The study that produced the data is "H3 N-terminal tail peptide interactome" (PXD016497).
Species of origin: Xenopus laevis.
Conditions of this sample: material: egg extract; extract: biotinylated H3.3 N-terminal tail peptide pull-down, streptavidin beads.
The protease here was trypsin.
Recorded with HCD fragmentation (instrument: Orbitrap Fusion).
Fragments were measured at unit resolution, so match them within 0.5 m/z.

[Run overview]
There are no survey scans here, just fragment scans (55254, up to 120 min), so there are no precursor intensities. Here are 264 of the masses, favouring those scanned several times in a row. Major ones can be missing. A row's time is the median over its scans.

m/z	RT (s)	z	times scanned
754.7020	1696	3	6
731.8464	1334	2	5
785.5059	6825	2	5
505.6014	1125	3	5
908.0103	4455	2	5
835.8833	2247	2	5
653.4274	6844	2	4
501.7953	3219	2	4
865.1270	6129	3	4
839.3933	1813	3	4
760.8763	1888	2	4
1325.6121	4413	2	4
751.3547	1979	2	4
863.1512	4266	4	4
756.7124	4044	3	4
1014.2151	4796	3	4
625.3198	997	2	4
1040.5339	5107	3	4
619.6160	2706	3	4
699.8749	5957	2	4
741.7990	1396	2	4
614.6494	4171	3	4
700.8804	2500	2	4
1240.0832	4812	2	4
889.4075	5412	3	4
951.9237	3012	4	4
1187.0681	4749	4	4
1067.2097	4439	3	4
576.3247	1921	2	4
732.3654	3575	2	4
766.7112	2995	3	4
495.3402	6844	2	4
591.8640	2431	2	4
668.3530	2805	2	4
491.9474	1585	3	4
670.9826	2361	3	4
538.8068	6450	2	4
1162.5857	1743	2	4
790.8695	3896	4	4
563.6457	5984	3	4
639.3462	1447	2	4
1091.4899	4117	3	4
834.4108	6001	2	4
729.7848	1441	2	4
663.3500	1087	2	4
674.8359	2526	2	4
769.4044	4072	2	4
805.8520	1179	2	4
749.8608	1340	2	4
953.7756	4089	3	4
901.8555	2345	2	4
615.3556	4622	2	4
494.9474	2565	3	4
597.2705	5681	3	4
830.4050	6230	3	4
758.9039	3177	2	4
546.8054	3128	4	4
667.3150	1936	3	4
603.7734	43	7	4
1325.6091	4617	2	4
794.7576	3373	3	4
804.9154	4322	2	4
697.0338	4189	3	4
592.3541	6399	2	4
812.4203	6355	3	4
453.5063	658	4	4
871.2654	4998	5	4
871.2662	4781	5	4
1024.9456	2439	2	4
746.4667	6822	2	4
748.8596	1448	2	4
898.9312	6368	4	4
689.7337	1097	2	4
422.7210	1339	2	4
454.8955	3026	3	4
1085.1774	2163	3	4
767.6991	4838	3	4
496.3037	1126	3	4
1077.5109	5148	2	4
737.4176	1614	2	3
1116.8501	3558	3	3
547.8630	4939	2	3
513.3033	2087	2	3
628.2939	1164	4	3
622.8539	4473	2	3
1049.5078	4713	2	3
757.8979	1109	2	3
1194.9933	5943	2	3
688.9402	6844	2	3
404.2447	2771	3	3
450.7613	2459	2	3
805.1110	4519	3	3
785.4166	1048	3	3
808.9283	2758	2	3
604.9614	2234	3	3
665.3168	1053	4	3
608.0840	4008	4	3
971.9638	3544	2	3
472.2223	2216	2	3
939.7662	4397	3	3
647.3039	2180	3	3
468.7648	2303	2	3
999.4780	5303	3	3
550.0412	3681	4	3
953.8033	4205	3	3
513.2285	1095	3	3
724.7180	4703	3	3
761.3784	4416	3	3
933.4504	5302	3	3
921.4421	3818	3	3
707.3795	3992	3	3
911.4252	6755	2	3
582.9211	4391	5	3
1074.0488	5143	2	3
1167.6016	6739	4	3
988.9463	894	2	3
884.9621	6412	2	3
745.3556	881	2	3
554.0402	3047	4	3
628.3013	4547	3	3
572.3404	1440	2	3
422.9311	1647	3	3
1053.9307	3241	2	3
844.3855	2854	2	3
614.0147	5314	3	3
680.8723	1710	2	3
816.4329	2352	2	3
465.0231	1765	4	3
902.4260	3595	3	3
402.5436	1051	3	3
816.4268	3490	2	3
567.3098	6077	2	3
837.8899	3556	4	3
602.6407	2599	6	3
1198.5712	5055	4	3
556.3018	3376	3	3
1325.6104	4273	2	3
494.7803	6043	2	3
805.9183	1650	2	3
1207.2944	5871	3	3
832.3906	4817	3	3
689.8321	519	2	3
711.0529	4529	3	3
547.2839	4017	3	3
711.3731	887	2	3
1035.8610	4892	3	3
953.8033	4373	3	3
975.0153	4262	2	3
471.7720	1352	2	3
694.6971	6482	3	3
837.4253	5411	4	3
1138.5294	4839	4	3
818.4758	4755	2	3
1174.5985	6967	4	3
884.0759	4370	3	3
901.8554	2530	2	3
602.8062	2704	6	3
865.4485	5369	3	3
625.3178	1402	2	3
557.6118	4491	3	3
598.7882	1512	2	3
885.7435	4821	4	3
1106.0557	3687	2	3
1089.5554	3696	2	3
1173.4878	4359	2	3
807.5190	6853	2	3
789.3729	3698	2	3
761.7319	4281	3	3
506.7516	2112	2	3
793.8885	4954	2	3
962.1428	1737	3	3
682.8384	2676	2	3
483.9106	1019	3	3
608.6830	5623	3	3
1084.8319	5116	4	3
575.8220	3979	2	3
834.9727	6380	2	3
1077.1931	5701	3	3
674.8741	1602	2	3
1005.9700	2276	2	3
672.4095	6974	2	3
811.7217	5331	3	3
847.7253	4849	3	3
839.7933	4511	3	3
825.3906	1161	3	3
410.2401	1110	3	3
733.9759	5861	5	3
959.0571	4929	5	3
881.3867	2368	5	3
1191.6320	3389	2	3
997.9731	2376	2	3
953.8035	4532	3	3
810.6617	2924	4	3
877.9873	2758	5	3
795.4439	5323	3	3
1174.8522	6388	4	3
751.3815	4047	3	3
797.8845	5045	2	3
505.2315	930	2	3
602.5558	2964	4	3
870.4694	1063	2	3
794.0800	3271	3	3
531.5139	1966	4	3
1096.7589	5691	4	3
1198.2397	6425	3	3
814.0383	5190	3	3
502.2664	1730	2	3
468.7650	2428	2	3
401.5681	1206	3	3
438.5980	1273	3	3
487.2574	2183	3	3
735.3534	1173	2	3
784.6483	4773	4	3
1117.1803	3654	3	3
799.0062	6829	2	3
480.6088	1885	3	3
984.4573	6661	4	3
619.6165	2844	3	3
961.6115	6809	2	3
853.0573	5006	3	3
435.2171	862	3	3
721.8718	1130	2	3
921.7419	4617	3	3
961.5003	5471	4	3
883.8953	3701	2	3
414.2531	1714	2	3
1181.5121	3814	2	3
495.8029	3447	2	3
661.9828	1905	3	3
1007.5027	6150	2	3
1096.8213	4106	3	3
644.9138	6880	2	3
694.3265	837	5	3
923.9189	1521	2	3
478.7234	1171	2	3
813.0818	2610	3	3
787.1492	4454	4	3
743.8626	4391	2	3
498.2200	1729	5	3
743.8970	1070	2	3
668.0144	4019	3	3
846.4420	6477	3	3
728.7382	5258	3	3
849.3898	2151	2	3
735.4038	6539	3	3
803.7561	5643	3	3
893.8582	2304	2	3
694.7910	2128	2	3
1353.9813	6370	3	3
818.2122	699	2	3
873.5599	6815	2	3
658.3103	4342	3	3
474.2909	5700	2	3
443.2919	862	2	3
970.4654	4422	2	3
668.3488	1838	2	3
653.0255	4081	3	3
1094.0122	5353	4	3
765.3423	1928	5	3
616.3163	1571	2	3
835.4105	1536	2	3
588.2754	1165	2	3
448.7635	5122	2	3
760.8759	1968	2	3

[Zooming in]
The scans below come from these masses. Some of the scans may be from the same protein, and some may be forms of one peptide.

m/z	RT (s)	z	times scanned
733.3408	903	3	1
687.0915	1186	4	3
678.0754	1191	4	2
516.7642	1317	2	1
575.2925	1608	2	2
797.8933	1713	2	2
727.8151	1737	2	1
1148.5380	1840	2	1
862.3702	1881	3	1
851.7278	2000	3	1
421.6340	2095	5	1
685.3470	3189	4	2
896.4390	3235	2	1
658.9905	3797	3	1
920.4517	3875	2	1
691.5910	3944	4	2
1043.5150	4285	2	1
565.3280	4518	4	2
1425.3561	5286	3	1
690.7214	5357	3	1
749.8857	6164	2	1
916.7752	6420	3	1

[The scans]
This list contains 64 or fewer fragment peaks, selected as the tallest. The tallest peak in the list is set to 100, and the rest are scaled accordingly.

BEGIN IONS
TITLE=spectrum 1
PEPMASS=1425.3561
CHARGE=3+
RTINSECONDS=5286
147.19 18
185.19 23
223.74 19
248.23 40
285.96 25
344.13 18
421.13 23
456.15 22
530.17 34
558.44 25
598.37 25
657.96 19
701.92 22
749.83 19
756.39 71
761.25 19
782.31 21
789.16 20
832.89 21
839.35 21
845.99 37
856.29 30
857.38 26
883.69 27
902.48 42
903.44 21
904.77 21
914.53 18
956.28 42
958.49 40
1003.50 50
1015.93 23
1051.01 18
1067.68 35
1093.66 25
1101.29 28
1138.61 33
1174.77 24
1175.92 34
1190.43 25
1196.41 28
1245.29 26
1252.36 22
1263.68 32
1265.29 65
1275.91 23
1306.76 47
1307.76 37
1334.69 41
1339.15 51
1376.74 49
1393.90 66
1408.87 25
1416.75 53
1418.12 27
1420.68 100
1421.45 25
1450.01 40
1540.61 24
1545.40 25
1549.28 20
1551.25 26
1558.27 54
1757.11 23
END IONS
Top candidate: TNRGEVVTTYGELQGTTWNGGSGSNTNVELFTSLDEPLTK isolated at M+1
Assignment confidence: 75%
Competing matches: TNRGEVVTTYGELQGTTWN(deam)GGSGSNTNVELFTSLDEPLTK (prob. 10%)
A deamidated peptide is hard to tell from a heavier isotope of the unmodified one.
Interpreted peaks, taking the likeliest candidate:
1420.68 → b13
756.39 → b7
1003.50 → y9
902.48 → y8
1334.69 → y25(2+) or b26(2+)
958.49 → b9
248.23 → y2
1263.68 → y11
1174.77 → b23-H2O(2+)
904.77 → b17(2+)
839.35 → b8-H2O
903.44 → y8 13C
147.19 → y1
344.13 → a3 or y3-NH3

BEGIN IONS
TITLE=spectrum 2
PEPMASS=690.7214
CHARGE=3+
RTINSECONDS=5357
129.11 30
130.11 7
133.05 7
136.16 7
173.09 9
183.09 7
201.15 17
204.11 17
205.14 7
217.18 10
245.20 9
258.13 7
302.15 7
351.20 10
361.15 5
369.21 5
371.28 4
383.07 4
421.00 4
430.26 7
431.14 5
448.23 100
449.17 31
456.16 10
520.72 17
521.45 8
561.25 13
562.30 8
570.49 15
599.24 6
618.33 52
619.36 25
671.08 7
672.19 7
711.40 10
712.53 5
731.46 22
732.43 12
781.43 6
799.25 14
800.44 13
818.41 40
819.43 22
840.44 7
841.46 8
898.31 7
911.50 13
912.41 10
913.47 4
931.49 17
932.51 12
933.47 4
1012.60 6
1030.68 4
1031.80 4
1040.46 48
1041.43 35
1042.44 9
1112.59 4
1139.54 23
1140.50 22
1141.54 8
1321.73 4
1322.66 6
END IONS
Top candidate: KLPGDVTEAEVISLGLPFGK
Assignment confidence: 99%
Interpreted peaks:
448.23 → y4
618.33 → y6
1040.46 → b10
818.41 → y8
1041.43 → b10 13C
449.17 → y4 13C
129.11 → y1-H2O
619.36 → y6 13C
1139.54 → b11
731.46 → y7
819.43 → y8 13C
204.11 → y2
931.49 → y9
520.72 → b10(2+)
570.49 → b11(2+)
561.25 → y5
911.50 → b9
932.51 → y9 13C
732.43 → y7 13C
351.20 → y3
711.40 → b7
456.16 → b9(2+)
840.44 → b8
430.26 → y4-H2O
1012.60 → y10-H2O
1322.66 → b13-NH3
712.53 → b7 13C
1321.73 → b13-H2O
1030.68 → y10

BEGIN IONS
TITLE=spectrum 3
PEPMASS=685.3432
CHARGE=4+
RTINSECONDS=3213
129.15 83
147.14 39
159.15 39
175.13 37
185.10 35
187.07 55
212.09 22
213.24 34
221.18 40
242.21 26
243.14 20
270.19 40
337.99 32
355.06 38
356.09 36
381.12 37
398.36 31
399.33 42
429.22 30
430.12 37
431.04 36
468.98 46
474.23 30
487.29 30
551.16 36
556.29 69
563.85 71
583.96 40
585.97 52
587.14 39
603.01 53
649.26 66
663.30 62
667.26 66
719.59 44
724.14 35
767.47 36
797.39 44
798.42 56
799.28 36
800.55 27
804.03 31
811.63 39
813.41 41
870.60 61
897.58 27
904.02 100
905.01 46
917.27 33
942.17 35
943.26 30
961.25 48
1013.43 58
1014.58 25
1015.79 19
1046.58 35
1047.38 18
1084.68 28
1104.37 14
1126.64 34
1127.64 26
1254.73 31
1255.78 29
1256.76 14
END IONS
Top candidate: KENALIQMADGNQAQLAMSHLNGQR
Assignment confidence: 99%
Interpreted peaks:
556.29 → b5
663.30 → y12(2+)
870.60 → y16(2+)
1013.43 → y9
797.39 → b7
399.33 → b7(2+)
811.63 → y7
175.13 → y1
724.14 → y6
1126.64 → y10
1254.73 → y11
474.23 → y4
1255.78 → y11 13C
1127.64 → y10 13C
1014.58 → y9 13C

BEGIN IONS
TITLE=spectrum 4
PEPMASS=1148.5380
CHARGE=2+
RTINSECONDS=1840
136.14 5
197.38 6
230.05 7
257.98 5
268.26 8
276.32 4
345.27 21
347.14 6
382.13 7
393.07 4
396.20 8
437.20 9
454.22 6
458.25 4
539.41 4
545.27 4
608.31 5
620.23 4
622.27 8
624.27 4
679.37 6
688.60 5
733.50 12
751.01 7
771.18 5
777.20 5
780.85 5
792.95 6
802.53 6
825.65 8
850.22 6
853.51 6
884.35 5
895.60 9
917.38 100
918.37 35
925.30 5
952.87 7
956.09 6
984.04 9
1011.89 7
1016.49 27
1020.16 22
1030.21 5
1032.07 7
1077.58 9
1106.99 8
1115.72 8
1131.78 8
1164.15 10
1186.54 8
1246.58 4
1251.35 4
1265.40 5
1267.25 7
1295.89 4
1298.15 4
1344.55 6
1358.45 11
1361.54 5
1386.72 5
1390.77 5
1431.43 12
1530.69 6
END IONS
Top candidate: QEPVANGAGNGDAVVPTNEEAEK
Assignment confidence: 90%
Interpreted peaks:
917.38 → y8
918.37 → y8 13C
1016.49 → y9
1020.16 → y21(2+)
1358.45 → y13
437.20 → b4-NH3
622.27 → b6-NH3
1186.54 → y11
230.05 → a2
454.22 → b4
347.14 → y3
679.37 → b7-NH3
257.98 → b2
1361.54 → b15-H2O
458.25 → y4-H2O

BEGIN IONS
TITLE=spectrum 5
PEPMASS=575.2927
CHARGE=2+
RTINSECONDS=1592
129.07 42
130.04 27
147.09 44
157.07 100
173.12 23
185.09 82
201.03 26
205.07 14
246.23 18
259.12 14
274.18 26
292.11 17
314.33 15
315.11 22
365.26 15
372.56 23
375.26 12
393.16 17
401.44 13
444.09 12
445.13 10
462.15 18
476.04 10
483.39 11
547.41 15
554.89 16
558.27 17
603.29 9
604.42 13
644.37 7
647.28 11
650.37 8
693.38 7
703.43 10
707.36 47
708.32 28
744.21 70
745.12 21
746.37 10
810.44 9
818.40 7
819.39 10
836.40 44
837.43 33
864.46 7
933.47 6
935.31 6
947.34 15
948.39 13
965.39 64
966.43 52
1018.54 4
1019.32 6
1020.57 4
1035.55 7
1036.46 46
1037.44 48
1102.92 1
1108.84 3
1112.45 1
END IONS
Top candidate: LAEEGEQFVK
Assignment confidence: 99%
Interpreted peaks:
157.07 → a2
185.09 → b2
965.39 → y8
707.36 → y6
1036.46 → y9
836.40 → y7
147.09 → y1
129.07 → y1-H2O
708.32 → y6 13C
246.23 → y2
393.16 → y3
375.26 → y3-H2O
483.39 → y8(2+)
819.39 → y7-NH3
650.37 → y5
818.40 → y7-H2O
1019.32 → y9-NH3
1018.54 → y9-H2O

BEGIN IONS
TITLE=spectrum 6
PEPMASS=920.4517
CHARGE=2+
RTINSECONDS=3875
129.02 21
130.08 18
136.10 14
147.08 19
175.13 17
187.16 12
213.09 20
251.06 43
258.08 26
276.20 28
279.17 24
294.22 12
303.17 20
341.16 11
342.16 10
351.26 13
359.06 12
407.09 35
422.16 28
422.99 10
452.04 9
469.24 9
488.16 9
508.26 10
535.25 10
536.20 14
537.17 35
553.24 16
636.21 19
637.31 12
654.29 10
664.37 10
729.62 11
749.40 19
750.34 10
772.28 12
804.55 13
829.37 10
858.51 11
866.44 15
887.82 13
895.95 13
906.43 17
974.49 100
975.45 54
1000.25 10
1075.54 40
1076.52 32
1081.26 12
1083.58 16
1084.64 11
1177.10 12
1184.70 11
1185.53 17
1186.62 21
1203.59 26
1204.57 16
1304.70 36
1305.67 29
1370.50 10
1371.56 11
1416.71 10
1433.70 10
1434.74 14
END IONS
Top candidate: MFQETQTPQLVDAGFK
Assignment confidence: 99%
Interpreted peaks:
974.49 → y9
975.45 → y9 13C
251.06 → a2
1075.54 → y10
1304.70 → y12
407.09 → b3
537.17 → y5
1076.52 → y10 13C
1305.67 → y12 13C
276.20 → y2-H2O
422.16 → y4
1203.59 → y11
279.17 → b2
129.02 → y1-H2O
1186.62 → y11-NH3 or b10-H2O
636.21 → y6
749.40 → y7
147.08 → y1
866.44 → b7
536.20 → b4
351.26 → y3
294.22 → y2
508.26 → a4
1433.70 → y13
750.34 → y7 13C
422.99 → y4 13C
1416.71 → y13-NH3

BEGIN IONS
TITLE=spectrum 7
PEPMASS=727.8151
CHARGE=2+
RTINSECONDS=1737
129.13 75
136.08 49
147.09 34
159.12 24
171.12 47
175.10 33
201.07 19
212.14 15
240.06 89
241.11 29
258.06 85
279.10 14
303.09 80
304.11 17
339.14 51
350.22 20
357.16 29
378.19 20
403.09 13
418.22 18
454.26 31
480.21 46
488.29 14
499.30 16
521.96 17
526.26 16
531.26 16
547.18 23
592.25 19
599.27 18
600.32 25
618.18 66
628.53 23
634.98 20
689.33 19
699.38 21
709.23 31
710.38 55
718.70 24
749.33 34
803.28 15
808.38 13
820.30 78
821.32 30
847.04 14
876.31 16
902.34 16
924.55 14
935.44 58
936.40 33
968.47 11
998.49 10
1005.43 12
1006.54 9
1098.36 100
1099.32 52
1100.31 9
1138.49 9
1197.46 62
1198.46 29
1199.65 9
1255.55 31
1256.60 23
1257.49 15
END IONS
Top candidate: EQVYDAMAEDQR
Assignment confidence: 99%
Interpreted peaks:
1098.36 → y9
240.06 → b2-H2O
258.06 → b2
303.09 → y2
820.30 → y7
618.18 → y5 or b5-NH3
1197.46 → y10
935.44 → y8
1099.32 → y9 13C
339.14 → b3-H2O
136.08 → imm. Y
749.33 → y6
936.40 → y8 13C
175.10 → y1
821.32 → y7 13C
357.16 → b3
1198.46 → y10 13C
600.32 → y5-H2O
718.70 → precursor-H2O(2+)
547.18 → y4
418.22 → y3
599.27 → y10(2+)
803.28 → y7-NH3

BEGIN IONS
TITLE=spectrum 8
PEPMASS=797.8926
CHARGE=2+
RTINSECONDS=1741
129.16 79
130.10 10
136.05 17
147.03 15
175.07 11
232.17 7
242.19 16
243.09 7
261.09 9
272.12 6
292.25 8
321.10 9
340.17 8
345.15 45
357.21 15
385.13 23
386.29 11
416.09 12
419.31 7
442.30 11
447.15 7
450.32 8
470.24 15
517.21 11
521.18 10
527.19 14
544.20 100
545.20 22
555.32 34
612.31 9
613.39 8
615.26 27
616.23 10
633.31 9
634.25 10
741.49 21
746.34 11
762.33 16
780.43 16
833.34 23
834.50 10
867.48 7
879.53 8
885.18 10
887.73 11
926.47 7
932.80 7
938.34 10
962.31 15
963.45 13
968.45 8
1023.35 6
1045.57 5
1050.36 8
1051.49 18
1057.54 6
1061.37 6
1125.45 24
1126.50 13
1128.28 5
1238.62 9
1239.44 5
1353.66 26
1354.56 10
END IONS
Top candidate: LKDIYESMAPGENK
Assignment confidence: 99%
Interpreted peaks:
544.20 → y5
129.16 → y1-H2O
615.26 → y6
1353.66 → y12
1125.45 → y10
833.34 → y8
545.20 → y5 13C
741.49 → y13(2+)
1051.49 → b9
136.05 → imm. Y
762.33 → b6
242.19 → b2
470.24 → b4
147.03 → y1
962.31 → y9
357.21 → b3
527.19 → y5-NH3
1126.50 → y10 13C
746.34 → y7
442.30 → a4
1354.56 → y12 13C
834.50 → y8 13C
261.09 → y2
633.31 → b5
1238.62 → y11
340.17 → b3-NH3
447.15 → y4
1239.44 → y11 13C

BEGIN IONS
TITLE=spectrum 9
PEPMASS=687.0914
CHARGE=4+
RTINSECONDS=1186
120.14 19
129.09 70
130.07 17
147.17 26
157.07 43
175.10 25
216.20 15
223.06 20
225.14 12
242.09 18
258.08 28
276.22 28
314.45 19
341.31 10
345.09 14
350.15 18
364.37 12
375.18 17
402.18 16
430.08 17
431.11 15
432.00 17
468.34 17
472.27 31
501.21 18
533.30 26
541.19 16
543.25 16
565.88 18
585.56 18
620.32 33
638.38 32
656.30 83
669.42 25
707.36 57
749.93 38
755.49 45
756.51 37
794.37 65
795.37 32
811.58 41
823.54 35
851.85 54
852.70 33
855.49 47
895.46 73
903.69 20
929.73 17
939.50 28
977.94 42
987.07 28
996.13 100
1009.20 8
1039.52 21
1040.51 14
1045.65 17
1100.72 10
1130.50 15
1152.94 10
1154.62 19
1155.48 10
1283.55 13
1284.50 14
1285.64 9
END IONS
Top candidate: ALKETLVGGSSGFSKEN(deam)GSTSSSSAVEK
Assignment confidence: 90%
Interpreted peaks:
996.13 → y21(2+)
656.30 → b6
895.46 → y9
129.09 → y1-H2O
794.37 → y8
707.36 → y7
851.85 → y17(2+)
755.49 → b7
157.07 → a2 or b3(2+)
749.93 → y15(2+)
823.54 → y16(2+)
620.32 → y6
795.37 → y8 13C
638.38 → b6-H2O
276.22 → y2
987.07 → y21-H2O(2+)
147.17 → y1
533.30 → y5
1039.52 → y11
120.14 → imm. F
1154.62 → y12
1045.65 → y22(2+)
375.18 → y3
543.25 → b5
1040.51 → y11 13C
1283.55 → y13
1155.48 → y12 13C
1100.72 → b12
1152.94 → y24(2+)

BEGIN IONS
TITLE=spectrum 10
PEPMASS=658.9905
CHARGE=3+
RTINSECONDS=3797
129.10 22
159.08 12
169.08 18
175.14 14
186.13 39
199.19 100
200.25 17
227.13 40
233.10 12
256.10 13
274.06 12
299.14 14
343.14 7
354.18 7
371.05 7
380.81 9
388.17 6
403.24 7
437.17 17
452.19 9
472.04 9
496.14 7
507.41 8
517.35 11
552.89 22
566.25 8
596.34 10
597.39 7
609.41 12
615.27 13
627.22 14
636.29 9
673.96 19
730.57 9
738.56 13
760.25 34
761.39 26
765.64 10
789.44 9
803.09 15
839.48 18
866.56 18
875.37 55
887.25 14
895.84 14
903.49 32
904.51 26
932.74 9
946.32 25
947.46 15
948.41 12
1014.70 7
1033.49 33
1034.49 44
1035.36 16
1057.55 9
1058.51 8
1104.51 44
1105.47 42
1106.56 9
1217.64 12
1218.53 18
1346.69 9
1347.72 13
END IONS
Top candidate: LLGSEEELASWGHEYVR
Assignment confidence: 99%
Interpreted peaks:
199.19 → a2
875.37 → y15(2+)
1104.51 → y9
227.13 → b2
186.13 → b4(2+)
760.25 → y6
1033.49 → y8
946.32 → y7
552.89 → y9(2+)
673.96 → y11(2+)
437.17 → y3
947.46 → y7 13C
803.09 → y13(2+)
175.14 → y1
738.56 → y12(2+)
256.10 → a3 or y2-H2O
159.08 → imm. W
609.41 → y10(2+)
1217.64 → y10
274.06 → y2
517.35 → y8(2+)
380.81 → y6(2+)
1346.69 → y11
566.25 → y4
371.05 → b4
354.18 → b4-NH3

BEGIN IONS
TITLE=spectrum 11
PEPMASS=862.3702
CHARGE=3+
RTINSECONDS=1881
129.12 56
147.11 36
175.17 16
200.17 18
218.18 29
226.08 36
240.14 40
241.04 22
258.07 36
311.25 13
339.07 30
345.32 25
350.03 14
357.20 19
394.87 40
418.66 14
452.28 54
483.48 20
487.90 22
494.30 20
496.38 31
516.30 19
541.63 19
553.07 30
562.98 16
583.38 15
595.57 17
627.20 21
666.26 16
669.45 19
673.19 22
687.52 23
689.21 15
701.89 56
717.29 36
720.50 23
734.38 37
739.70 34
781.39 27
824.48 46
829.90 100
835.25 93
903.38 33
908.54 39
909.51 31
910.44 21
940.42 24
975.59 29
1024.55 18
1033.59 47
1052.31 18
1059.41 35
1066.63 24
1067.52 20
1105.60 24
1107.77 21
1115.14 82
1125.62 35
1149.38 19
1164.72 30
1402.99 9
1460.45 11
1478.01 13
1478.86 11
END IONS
Against scan 7, this peptide measures about 1130.47 Da heavier. Shared peaks include scan 7's b2 and b3. Moved by the same mass, divided by the ion's charge: scan 7's y10(2+) to 1164.72 (y21(2+) here).
Top candidate: EQVYDAMAEDQRAPDDTSESEAK
Assignment confidence: 99%
Interpreted peaks:
1115.14 → y20(2+)
129.12 → y1-H2O
1033.59 → y19(2+)
240.14 → b2-H2O
908.54 → b8
717.29 → y13(2+)
147.11 → y1
258.07 → b2
1164.72 → y21(2+)
339.07 → b3-H2O
218.18 → y2
940.42 → y17(2+)
1149.38 → y11
357.20 → b3
200.17 → y2-H2O
1024.55 → y19-H2O(2+)

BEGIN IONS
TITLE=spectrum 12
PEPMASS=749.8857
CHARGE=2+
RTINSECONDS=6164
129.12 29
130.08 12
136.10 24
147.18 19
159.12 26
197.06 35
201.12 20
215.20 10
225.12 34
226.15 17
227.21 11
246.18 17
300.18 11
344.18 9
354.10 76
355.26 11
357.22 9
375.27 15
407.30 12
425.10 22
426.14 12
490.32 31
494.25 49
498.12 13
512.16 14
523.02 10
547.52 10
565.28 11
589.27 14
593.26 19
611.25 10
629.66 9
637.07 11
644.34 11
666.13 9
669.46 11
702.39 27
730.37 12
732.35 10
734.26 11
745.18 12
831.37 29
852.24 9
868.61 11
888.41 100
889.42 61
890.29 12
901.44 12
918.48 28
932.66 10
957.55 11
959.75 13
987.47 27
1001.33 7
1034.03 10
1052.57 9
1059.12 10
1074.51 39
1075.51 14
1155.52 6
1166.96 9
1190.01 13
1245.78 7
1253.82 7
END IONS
Top candidate: (pyro)-QLEASVGELVDEVK
Assignment confidence: 99%
Interpreted peaks:
888.41 → y8
354.10 → b3
889.42 → y8 13C
494.25 → y9(2+) or b5-H2O
1074.51 → y10
197.06 → a2
225.12 → b2
490.32 → y4
129.12 → y1-H2O
831.37 → y7
702.39 → y6
987.47 → y9
425.10 → b4
147.18 → y1
593.26 → b6-H2O
246.18 → y2
375.27 → y3
589.27 → y5
512.16 → b5
1075.51 → y10 13C
355.26 → b3 13C
611.25 → b6

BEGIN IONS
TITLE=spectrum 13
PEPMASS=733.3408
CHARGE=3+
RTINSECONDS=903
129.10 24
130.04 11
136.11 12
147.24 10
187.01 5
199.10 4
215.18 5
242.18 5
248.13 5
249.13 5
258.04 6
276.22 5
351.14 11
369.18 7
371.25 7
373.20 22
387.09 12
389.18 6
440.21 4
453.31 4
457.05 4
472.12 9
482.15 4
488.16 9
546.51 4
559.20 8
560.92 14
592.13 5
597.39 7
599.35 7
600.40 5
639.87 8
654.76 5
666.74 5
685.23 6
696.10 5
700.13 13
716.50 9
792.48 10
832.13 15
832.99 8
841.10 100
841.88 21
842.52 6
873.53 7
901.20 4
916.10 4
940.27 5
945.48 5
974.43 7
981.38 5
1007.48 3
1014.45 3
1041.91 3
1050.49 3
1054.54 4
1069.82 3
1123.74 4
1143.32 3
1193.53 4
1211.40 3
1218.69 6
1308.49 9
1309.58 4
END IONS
Top candidate: ESTSIPPTENEANKPDDPEK
Assignment confidence: 90%
Interpreted peaks:
841.10 → y15(2+)
129.10 → y1-H2O
373.20 → y3
832.13 → y15-H2O(2+)
560.92 → y15(3+)
700.13 → y6
387.09 → b4-H2O
351.14 → y6(2+)
147.24 → y1
792.48 → y14(2+)
472.12 → y8(2+) or b9(2+)
488.16 → y4
258.04 → y2-H2O
276.22 → y2
199.10 → b2-H2O

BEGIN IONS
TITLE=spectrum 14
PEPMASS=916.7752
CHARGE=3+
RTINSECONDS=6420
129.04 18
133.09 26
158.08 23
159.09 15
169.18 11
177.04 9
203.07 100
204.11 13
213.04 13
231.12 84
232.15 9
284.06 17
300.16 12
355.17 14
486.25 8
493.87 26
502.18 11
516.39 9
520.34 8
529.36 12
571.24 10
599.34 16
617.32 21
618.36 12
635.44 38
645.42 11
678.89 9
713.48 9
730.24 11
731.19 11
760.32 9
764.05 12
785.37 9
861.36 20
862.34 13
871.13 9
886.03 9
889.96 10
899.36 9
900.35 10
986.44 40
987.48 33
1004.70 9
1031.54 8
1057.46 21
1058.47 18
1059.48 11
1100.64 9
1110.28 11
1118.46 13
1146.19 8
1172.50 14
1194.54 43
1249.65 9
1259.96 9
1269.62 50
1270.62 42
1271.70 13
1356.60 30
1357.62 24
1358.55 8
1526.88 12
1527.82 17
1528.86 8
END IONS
Top candidate: MVMPAWFDLMGLSPDAPEDEAGIKK
Assignment confidence: 99%
Interpreted peaks:
203.07 → a2
231.12 → b2
1269.62 → y12
1194.54 → y22(2+)
1270.62 → y12 13C
986.44 → y9
635.44 → y12(2+)
1356.60 → y13
493.87 → y9(2+)
1357.62 → y13 13C
1057.46 → y10
129.04 → y1-H2O
1058.47 → y10 13C
1172.50 → y11
213.04 → b2-H2O
529.36 → y10(2+)
764.05 → y15(2+) or y21(3+)
502.18 → a5
645.42 → y6
1110.28 → y20(2+)
886.03 → y17(2+)
516.39 → y5
760.32 → y7
678.89 → y13(2+)
1259.96 → y23(2+)

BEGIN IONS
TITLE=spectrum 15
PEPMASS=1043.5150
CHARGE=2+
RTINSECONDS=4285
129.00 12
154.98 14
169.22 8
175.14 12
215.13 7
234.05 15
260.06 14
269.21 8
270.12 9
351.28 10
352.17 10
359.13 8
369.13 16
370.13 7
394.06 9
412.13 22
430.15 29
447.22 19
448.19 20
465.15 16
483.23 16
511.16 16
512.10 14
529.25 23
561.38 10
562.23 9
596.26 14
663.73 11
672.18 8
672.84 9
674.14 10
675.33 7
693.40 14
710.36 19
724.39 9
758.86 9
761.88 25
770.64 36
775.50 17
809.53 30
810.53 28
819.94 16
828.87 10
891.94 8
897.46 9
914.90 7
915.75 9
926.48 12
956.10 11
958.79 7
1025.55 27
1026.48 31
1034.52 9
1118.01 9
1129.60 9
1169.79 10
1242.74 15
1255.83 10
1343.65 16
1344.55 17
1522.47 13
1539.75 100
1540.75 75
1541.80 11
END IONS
Top candidate: SGDSTVPVTNCVSDISHLVR
Assignment confidence: 99%
Interpreted peaks:
1539.75 → y14
1540.75 → y14 13C
770.64 → y14(2+)
430.15 → b5-H2O
1025.55 → y9
529.25 → b6-H2O
448.19 → b5
1344.55 → b14-H2O
1343.65 → y12
819.94 → y15(2+)
1242.74 → y11
260.06 → b3
926.48 → y8
175.14 → y1
724.39 → y6
1034.52 → precursor-H2O(2+)

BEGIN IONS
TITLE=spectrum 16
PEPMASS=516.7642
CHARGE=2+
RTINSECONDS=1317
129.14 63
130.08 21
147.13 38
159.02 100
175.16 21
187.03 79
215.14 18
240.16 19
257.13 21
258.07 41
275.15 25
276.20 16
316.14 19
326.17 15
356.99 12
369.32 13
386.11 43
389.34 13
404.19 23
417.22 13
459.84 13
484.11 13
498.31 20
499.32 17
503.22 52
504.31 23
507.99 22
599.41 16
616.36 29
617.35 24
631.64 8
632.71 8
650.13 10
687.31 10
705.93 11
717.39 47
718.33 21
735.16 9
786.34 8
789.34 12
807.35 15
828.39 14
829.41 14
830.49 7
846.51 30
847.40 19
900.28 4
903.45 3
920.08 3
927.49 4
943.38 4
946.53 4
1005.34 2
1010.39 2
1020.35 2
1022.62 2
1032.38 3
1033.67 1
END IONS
Top candidate: DAETLVEQK
Assignment confidence: 99%
Interpreted peaks:
159.02 → a2
187.03 → b2
129.14 → y1-H2O
503.22 → y4
717.39 → y6
147.13 → y1
846.51 → y7
616.36 → y5
275.15 → y2
404.19 → y3
504.31 → y4 13C
507.99 → precursor-H2O(2+)
257.13 → y2-H2O
718.33 → y6 13C
316.14 → b3
847.40 → y7 13C
829.41 → y7-NH3
828.39 → y7-H2O
417.22 → b4
830.49 → y7-NH3 13C

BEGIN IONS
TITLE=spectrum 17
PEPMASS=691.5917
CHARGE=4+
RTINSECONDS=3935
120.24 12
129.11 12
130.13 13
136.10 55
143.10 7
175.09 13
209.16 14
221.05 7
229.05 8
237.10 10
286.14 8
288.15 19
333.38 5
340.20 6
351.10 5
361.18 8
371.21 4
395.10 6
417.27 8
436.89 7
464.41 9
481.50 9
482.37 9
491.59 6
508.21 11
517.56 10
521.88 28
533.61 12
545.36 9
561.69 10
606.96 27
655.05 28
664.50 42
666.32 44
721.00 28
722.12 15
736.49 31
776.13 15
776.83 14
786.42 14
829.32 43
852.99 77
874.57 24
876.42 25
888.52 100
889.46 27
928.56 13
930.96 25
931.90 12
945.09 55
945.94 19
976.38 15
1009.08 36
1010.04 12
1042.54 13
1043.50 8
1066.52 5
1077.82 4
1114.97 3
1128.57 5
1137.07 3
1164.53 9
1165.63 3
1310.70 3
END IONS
Top candidate: HVNIDHLHVGWYQSTFYGTFVSR
Assignment confidence: 99%
Interpreted peaks:
136.10 → imm. Y
666.32 → y6
829.32 → y7 or b7
736.49 → b12(2+)
655.05 → b11(2+)
976.38 → y8
209.16 → a2
175.09 → y1
120.24 → imm. F
508.21 → y4
561.69 → b10(2+)
237.10 → b2
464.41 → b4
1164.53 → y10
361.18 → y3
436.89 → b11(3+)
351.10 → b3
1128.57 → b19(2+)
1077.82 → b18(2+)
1165.63 → y10 13C

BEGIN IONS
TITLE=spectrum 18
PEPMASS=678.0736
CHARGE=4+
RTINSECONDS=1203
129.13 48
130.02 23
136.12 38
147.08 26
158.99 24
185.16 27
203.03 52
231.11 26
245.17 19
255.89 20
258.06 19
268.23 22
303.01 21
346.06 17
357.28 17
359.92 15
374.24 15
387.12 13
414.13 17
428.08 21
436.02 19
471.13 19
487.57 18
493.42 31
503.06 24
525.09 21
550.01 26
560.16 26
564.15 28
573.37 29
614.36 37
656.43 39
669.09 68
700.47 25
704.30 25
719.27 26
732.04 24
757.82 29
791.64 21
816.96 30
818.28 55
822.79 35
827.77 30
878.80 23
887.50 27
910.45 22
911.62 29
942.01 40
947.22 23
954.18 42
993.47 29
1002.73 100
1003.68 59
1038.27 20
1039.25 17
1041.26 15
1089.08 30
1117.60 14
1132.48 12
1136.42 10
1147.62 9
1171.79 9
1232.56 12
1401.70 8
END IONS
Top candidate: TEDTSTAPSTSAEKADGIDIDTEAKR
Assignment confidence: 99%
Interpreted peaks:
1002.73 → y19(2+)
669.09 → y19(3+)
203.03 → a2
954.18 → y18(2+)
719.27 → y6
231.11 → b2
704.30 → b14(2+)
503.06 → y4
910.45 → y17(2+)
303.01 → y2 or y5(2+)
1038.27 → y20(2+)
357.28 → y3-NH3
346.06 → b3
374.24 → y3
1117.60 → y10
1132.48 → y22(2+) or b12-NH3
1232.56 → y11

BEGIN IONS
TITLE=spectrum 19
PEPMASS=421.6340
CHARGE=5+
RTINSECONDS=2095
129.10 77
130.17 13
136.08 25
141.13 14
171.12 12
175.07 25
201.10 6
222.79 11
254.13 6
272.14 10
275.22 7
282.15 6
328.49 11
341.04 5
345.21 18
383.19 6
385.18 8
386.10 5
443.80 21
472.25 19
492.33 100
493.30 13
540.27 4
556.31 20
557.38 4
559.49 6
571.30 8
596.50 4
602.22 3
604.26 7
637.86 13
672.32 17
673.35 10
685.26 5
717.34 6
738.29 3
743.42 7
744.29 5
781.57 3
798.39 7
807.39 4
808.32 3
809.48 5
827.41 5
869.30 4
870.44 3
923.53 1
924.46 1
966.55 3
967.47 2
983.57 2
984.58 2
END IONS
Top candidate: LGEKDSSLYKPALEELRR
Assignment confidence: 99%
Interpreted peaks:
492.33 → y12(3+) or y8(2+)
136.08 → imm. Y
175.07 → y1
443.80 → y7(2+)
556.31 → y9(2+) or y4-NH3
637.86 → y10(2+)
171.12 → b2
222.79 → y3(2+)
272.14 → a3 or b5(2+)
798.39 → y6-NH3
717.34 → b7
282.15 → b3-H2O
781.57 → y13(2+)
966.55 → y8-NH3
983.57 → y8
984.58 → y8 13C

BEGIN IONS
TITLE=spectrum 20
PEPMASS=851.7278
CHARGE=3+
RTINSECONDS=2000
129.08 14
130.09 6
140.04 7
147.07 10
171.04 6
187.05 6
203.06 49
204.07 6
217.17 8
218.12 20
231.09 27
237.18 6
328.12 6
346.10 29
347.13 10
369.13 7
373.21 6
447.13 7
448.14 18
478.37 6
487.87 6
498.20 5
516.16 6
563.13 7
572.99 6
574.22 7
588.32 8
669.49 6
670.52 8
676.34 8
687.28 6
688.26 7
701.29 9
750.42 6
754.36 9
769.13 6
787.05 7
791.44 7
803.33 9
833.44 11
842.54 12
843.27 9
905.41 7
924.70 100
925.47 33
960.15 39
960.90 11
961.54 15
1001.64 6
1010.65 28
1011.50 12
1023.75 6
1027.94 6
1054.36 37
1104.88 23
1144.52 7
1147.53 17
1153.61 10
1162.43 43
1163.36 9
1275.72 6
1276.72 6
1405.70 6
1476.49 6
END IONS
Compared with scan 18, the neutral mass is about 156.10 Da lighter. Shared peaks include that scan's b2 and b3. Moved by the same mass, divided by the ion's charge: that scan's y3 to 218.12 (y2 here), y4 to 347.13 (y3 here), y6 to 563.13 (y5 here), y10 to 961.54 (y9 here), y19(2+) to 924.70 (y18(2+) here).
Top candidate: TEDTSTAPSTSAEKADGIDIDTEAK
Assignment confidence: 99%
Interpreted peaks:
924.70 → y18(2+)
203.06 → a2
1162.43 → y23(2+)
960.15 → y19(2+)
1054.36 → y21(2+)
346.10 → b3
1010.65 → y20(2+)
231.09 → b2
1104.88 → y22(2+)
218.12 → y2
448.14 → y4
1147.53 → y11
961.54 → y9
129.08 → y1-H2O
347.13 → y3
147.07 → y1
803.33 → b8
676.34 → y6
447.13 → b4
791.44 → y7
688.26 → b7-H2O
563.13 → y5
574.22 → y11(2+)
1001.64 → y20-H2O(2+)
516.16 → b5-H2O
1275.72 → y12
328.12 → b3-H2O

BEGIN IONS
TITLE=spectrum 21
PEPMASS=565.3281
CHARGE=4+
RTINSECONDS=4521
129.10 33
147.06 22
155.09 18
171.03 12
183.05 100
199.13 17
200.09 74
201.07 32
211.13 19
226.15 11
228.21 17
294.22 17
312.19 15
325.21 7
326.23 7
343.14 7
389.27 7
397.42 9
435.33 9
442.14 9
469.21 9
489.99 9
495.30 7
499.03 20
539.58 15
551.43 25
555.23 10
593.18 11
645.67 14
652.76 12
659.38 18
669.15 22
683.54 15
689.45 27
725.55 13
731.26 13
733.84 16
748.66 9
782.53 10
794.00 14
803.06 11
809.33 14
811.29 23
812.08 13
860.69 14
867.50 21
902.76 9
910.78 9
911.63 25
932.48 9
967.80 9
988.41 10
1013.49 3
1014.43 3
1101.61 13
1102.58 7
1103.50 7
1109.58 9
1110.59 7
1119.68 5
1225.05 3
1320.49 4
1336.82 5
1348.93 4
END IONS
Top candidate: NLPLTVGNLNLLEHEVLNKK
Assignment confidence: 99%
Interpreted peaks:
200.09 → a2
129.10 → y1-H2O
811.29 → y14(2+)
669.15 → y11(2+)
147.06 → y1
867.50 → y7
499.03 → y8(2+)
211.13 → b2-NH3
228.21 → b2
645.67 → y17(3+)
860.69 → y15(2+)
809.33 → b8
725.55 → y12(2+)
782.53 → y13(2+)
1109.58 → y9
967.80 → y17(2+)
389.27 → y3
325.21 → b3
1110.59 → y9 13C
1336.82 → y11

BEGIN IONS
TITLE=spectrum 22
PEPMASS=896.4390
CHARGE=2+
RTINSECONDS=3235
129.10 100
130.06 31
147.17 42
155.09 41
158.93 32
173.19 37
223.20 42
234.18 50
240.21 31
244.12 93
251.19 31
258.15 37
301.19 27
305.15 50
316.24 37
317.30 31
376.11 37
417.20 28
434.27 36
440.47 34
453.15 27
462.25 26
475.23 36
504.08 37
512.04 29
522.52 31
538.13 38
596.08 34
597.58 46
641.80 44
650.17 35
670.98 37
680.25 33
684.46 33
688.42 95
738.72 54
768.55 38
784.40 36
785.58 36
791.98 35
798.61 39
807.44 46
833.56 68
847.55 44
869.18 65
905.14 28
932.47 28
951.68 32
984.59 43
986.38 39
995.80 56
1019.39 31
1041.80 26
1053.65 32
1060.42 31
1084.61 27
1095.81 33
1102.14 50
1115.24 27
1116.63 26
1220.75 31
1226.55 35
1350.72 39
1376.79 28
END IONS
Top candidate: WETPYMHSLATVAASK
Assignment confidence: 99%
Interpreted peaks:
129.10 → y1-H2O
688.42 → y13(2+)
234.18 → y2
305.15 → y3
847.55 → y9
984.59 → y10
147.17 → y1
376.11 → y4
316.24 → b2
475.23 → y5
417.20 → b3

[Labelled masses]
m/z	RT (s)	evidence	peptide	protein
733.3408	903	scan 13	ESTSIPPTENEANKPDDPEK	Histone-binding protein N1/N2 (P06180)
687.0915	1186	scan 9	ALKETLVGGSSGFSKEN(deam)GSTSSSSAVEK	Histone-binding protein N1/N2 (P06180)
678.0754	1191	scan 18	TEDTSTAPSTSAEKADGIDIDTEAKR	Histone-binding protein N1/N2 (P06180)
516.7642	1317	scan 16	DAETLVEQK	Histone-binding protein N1/N2 (P06180)
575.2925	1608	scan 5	LAEEGEQFVK	Sterol carrier protein 2-like (A0A8J1KJD2)
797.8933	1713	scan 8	LKDIYESMAPGENK	a variant or close relative of 26S proteasome non-ATPase regulatory subunit 2 (A0A974HKA0)
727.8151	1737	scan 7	EQVYDAMAEDQR	Histone-binding protein N1/N2 (P06180)
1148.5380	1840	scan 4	QEPVANGAGNGDAVVPTNEEAEK	Histone-binding protein N1/N2 (P06180)
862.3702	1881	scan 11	EQVYDAMAEDQRAPDDTSESEAK	Histone-binding protein N1/N2 (P06180)
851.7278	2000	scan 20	TEDTSTAPSTSAEKADGIDIDTEAK	Histone-binding protein N1/N2 (P06180)
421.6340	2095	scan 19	LGEKDSSLYKPALEELRR	a variant or close relative of 26S proteasome non-ATPase regulatory subunit 2 (A0A974HKA0)
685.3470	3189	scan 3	KENALIQMADGNQAQLAMSHLNGQR	ptbp1.S
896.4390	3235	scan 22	WETPYMHSLATVAASK	gamt-b (or a close relative)
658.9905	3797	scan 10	LLGSEEELASWGHEYVR	26S proteasome non-ATPase regulatory subunit 2 (A0A974HKA0) (or a close relative)
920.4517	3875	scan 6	MFQETQTPQLVDAGFK	gamt-b
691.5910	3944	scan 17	HVNIDHLHVGWYQSTFYGTFVSR	EIF3H
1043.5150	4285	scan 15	SGDSTVPVTNCVSDISHLVR	Histone-binding protein N1/N2 (P06180)
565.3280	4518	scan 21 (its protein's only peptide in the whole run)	NLPLTVGNLNLLEHEVLNKK	DNA polymerase alpha subunit B (A0A974D4I5) (rests on one peptide)
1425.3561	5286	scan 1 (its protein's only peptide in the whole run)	TNRGEVVTTYGELQGTTWNGGSGSNTNVELFTSLDEPLTK isolated at M+1 (uncertain)	DNA polymerase alpha subunit B (A0A974D4I5) (rests on one peptide)
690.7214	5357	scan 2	KLPGDVTEAEVISLGLPFGK	ptbp1.S
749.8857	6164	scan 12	(pyro)-QLEASVGELVDEVK	Histone-binding protein N1/N2 (P06180)
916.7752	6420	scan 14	MVMPAWFDLMGLSPDAPEDEAGIKK	lypla2.S

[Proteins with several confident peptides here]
- Scans 1 and 21: 2 peptides of DNA polymerase alpha subunit B (XELAEV_18022123mg, A0A974D4I5). These scans cover residues 129-148 and 240-279 of its 673 residues.
- Scans 2 and 3: 2 peptides of Polypyrimidine tract-binding protein 1 (ptbp1.S, A0A8J0TSL9). These scans cover residues 68-87 and 396-420 of its 553 residues.
- Scans 4, 7, 9, 11, 12, 13, 15, 16, 18 and 20: 10 peptides of Histone-binding protein N1/N2 (P06180). These scans cover residues 13-38, 138-160, 214-222, 275-294, 439-452, 485-532 and 553-575 of its 590 residues.
- Scans 6 and 22: 2 peptides of Guanidinoacetate N-methyltransferase B (gamt-b, Q5HZ68). These scans cover residues 42-57 and 185-200 of its 233 residues. 1 of the peptides could also come from a close relative.
- Scans 8, 10 and 19: 3 peptides of 26S proteasome non-ATPase regulatory subunit 2 (XELAEV_18027426mg, A0A974HKA0) or of its close relatives.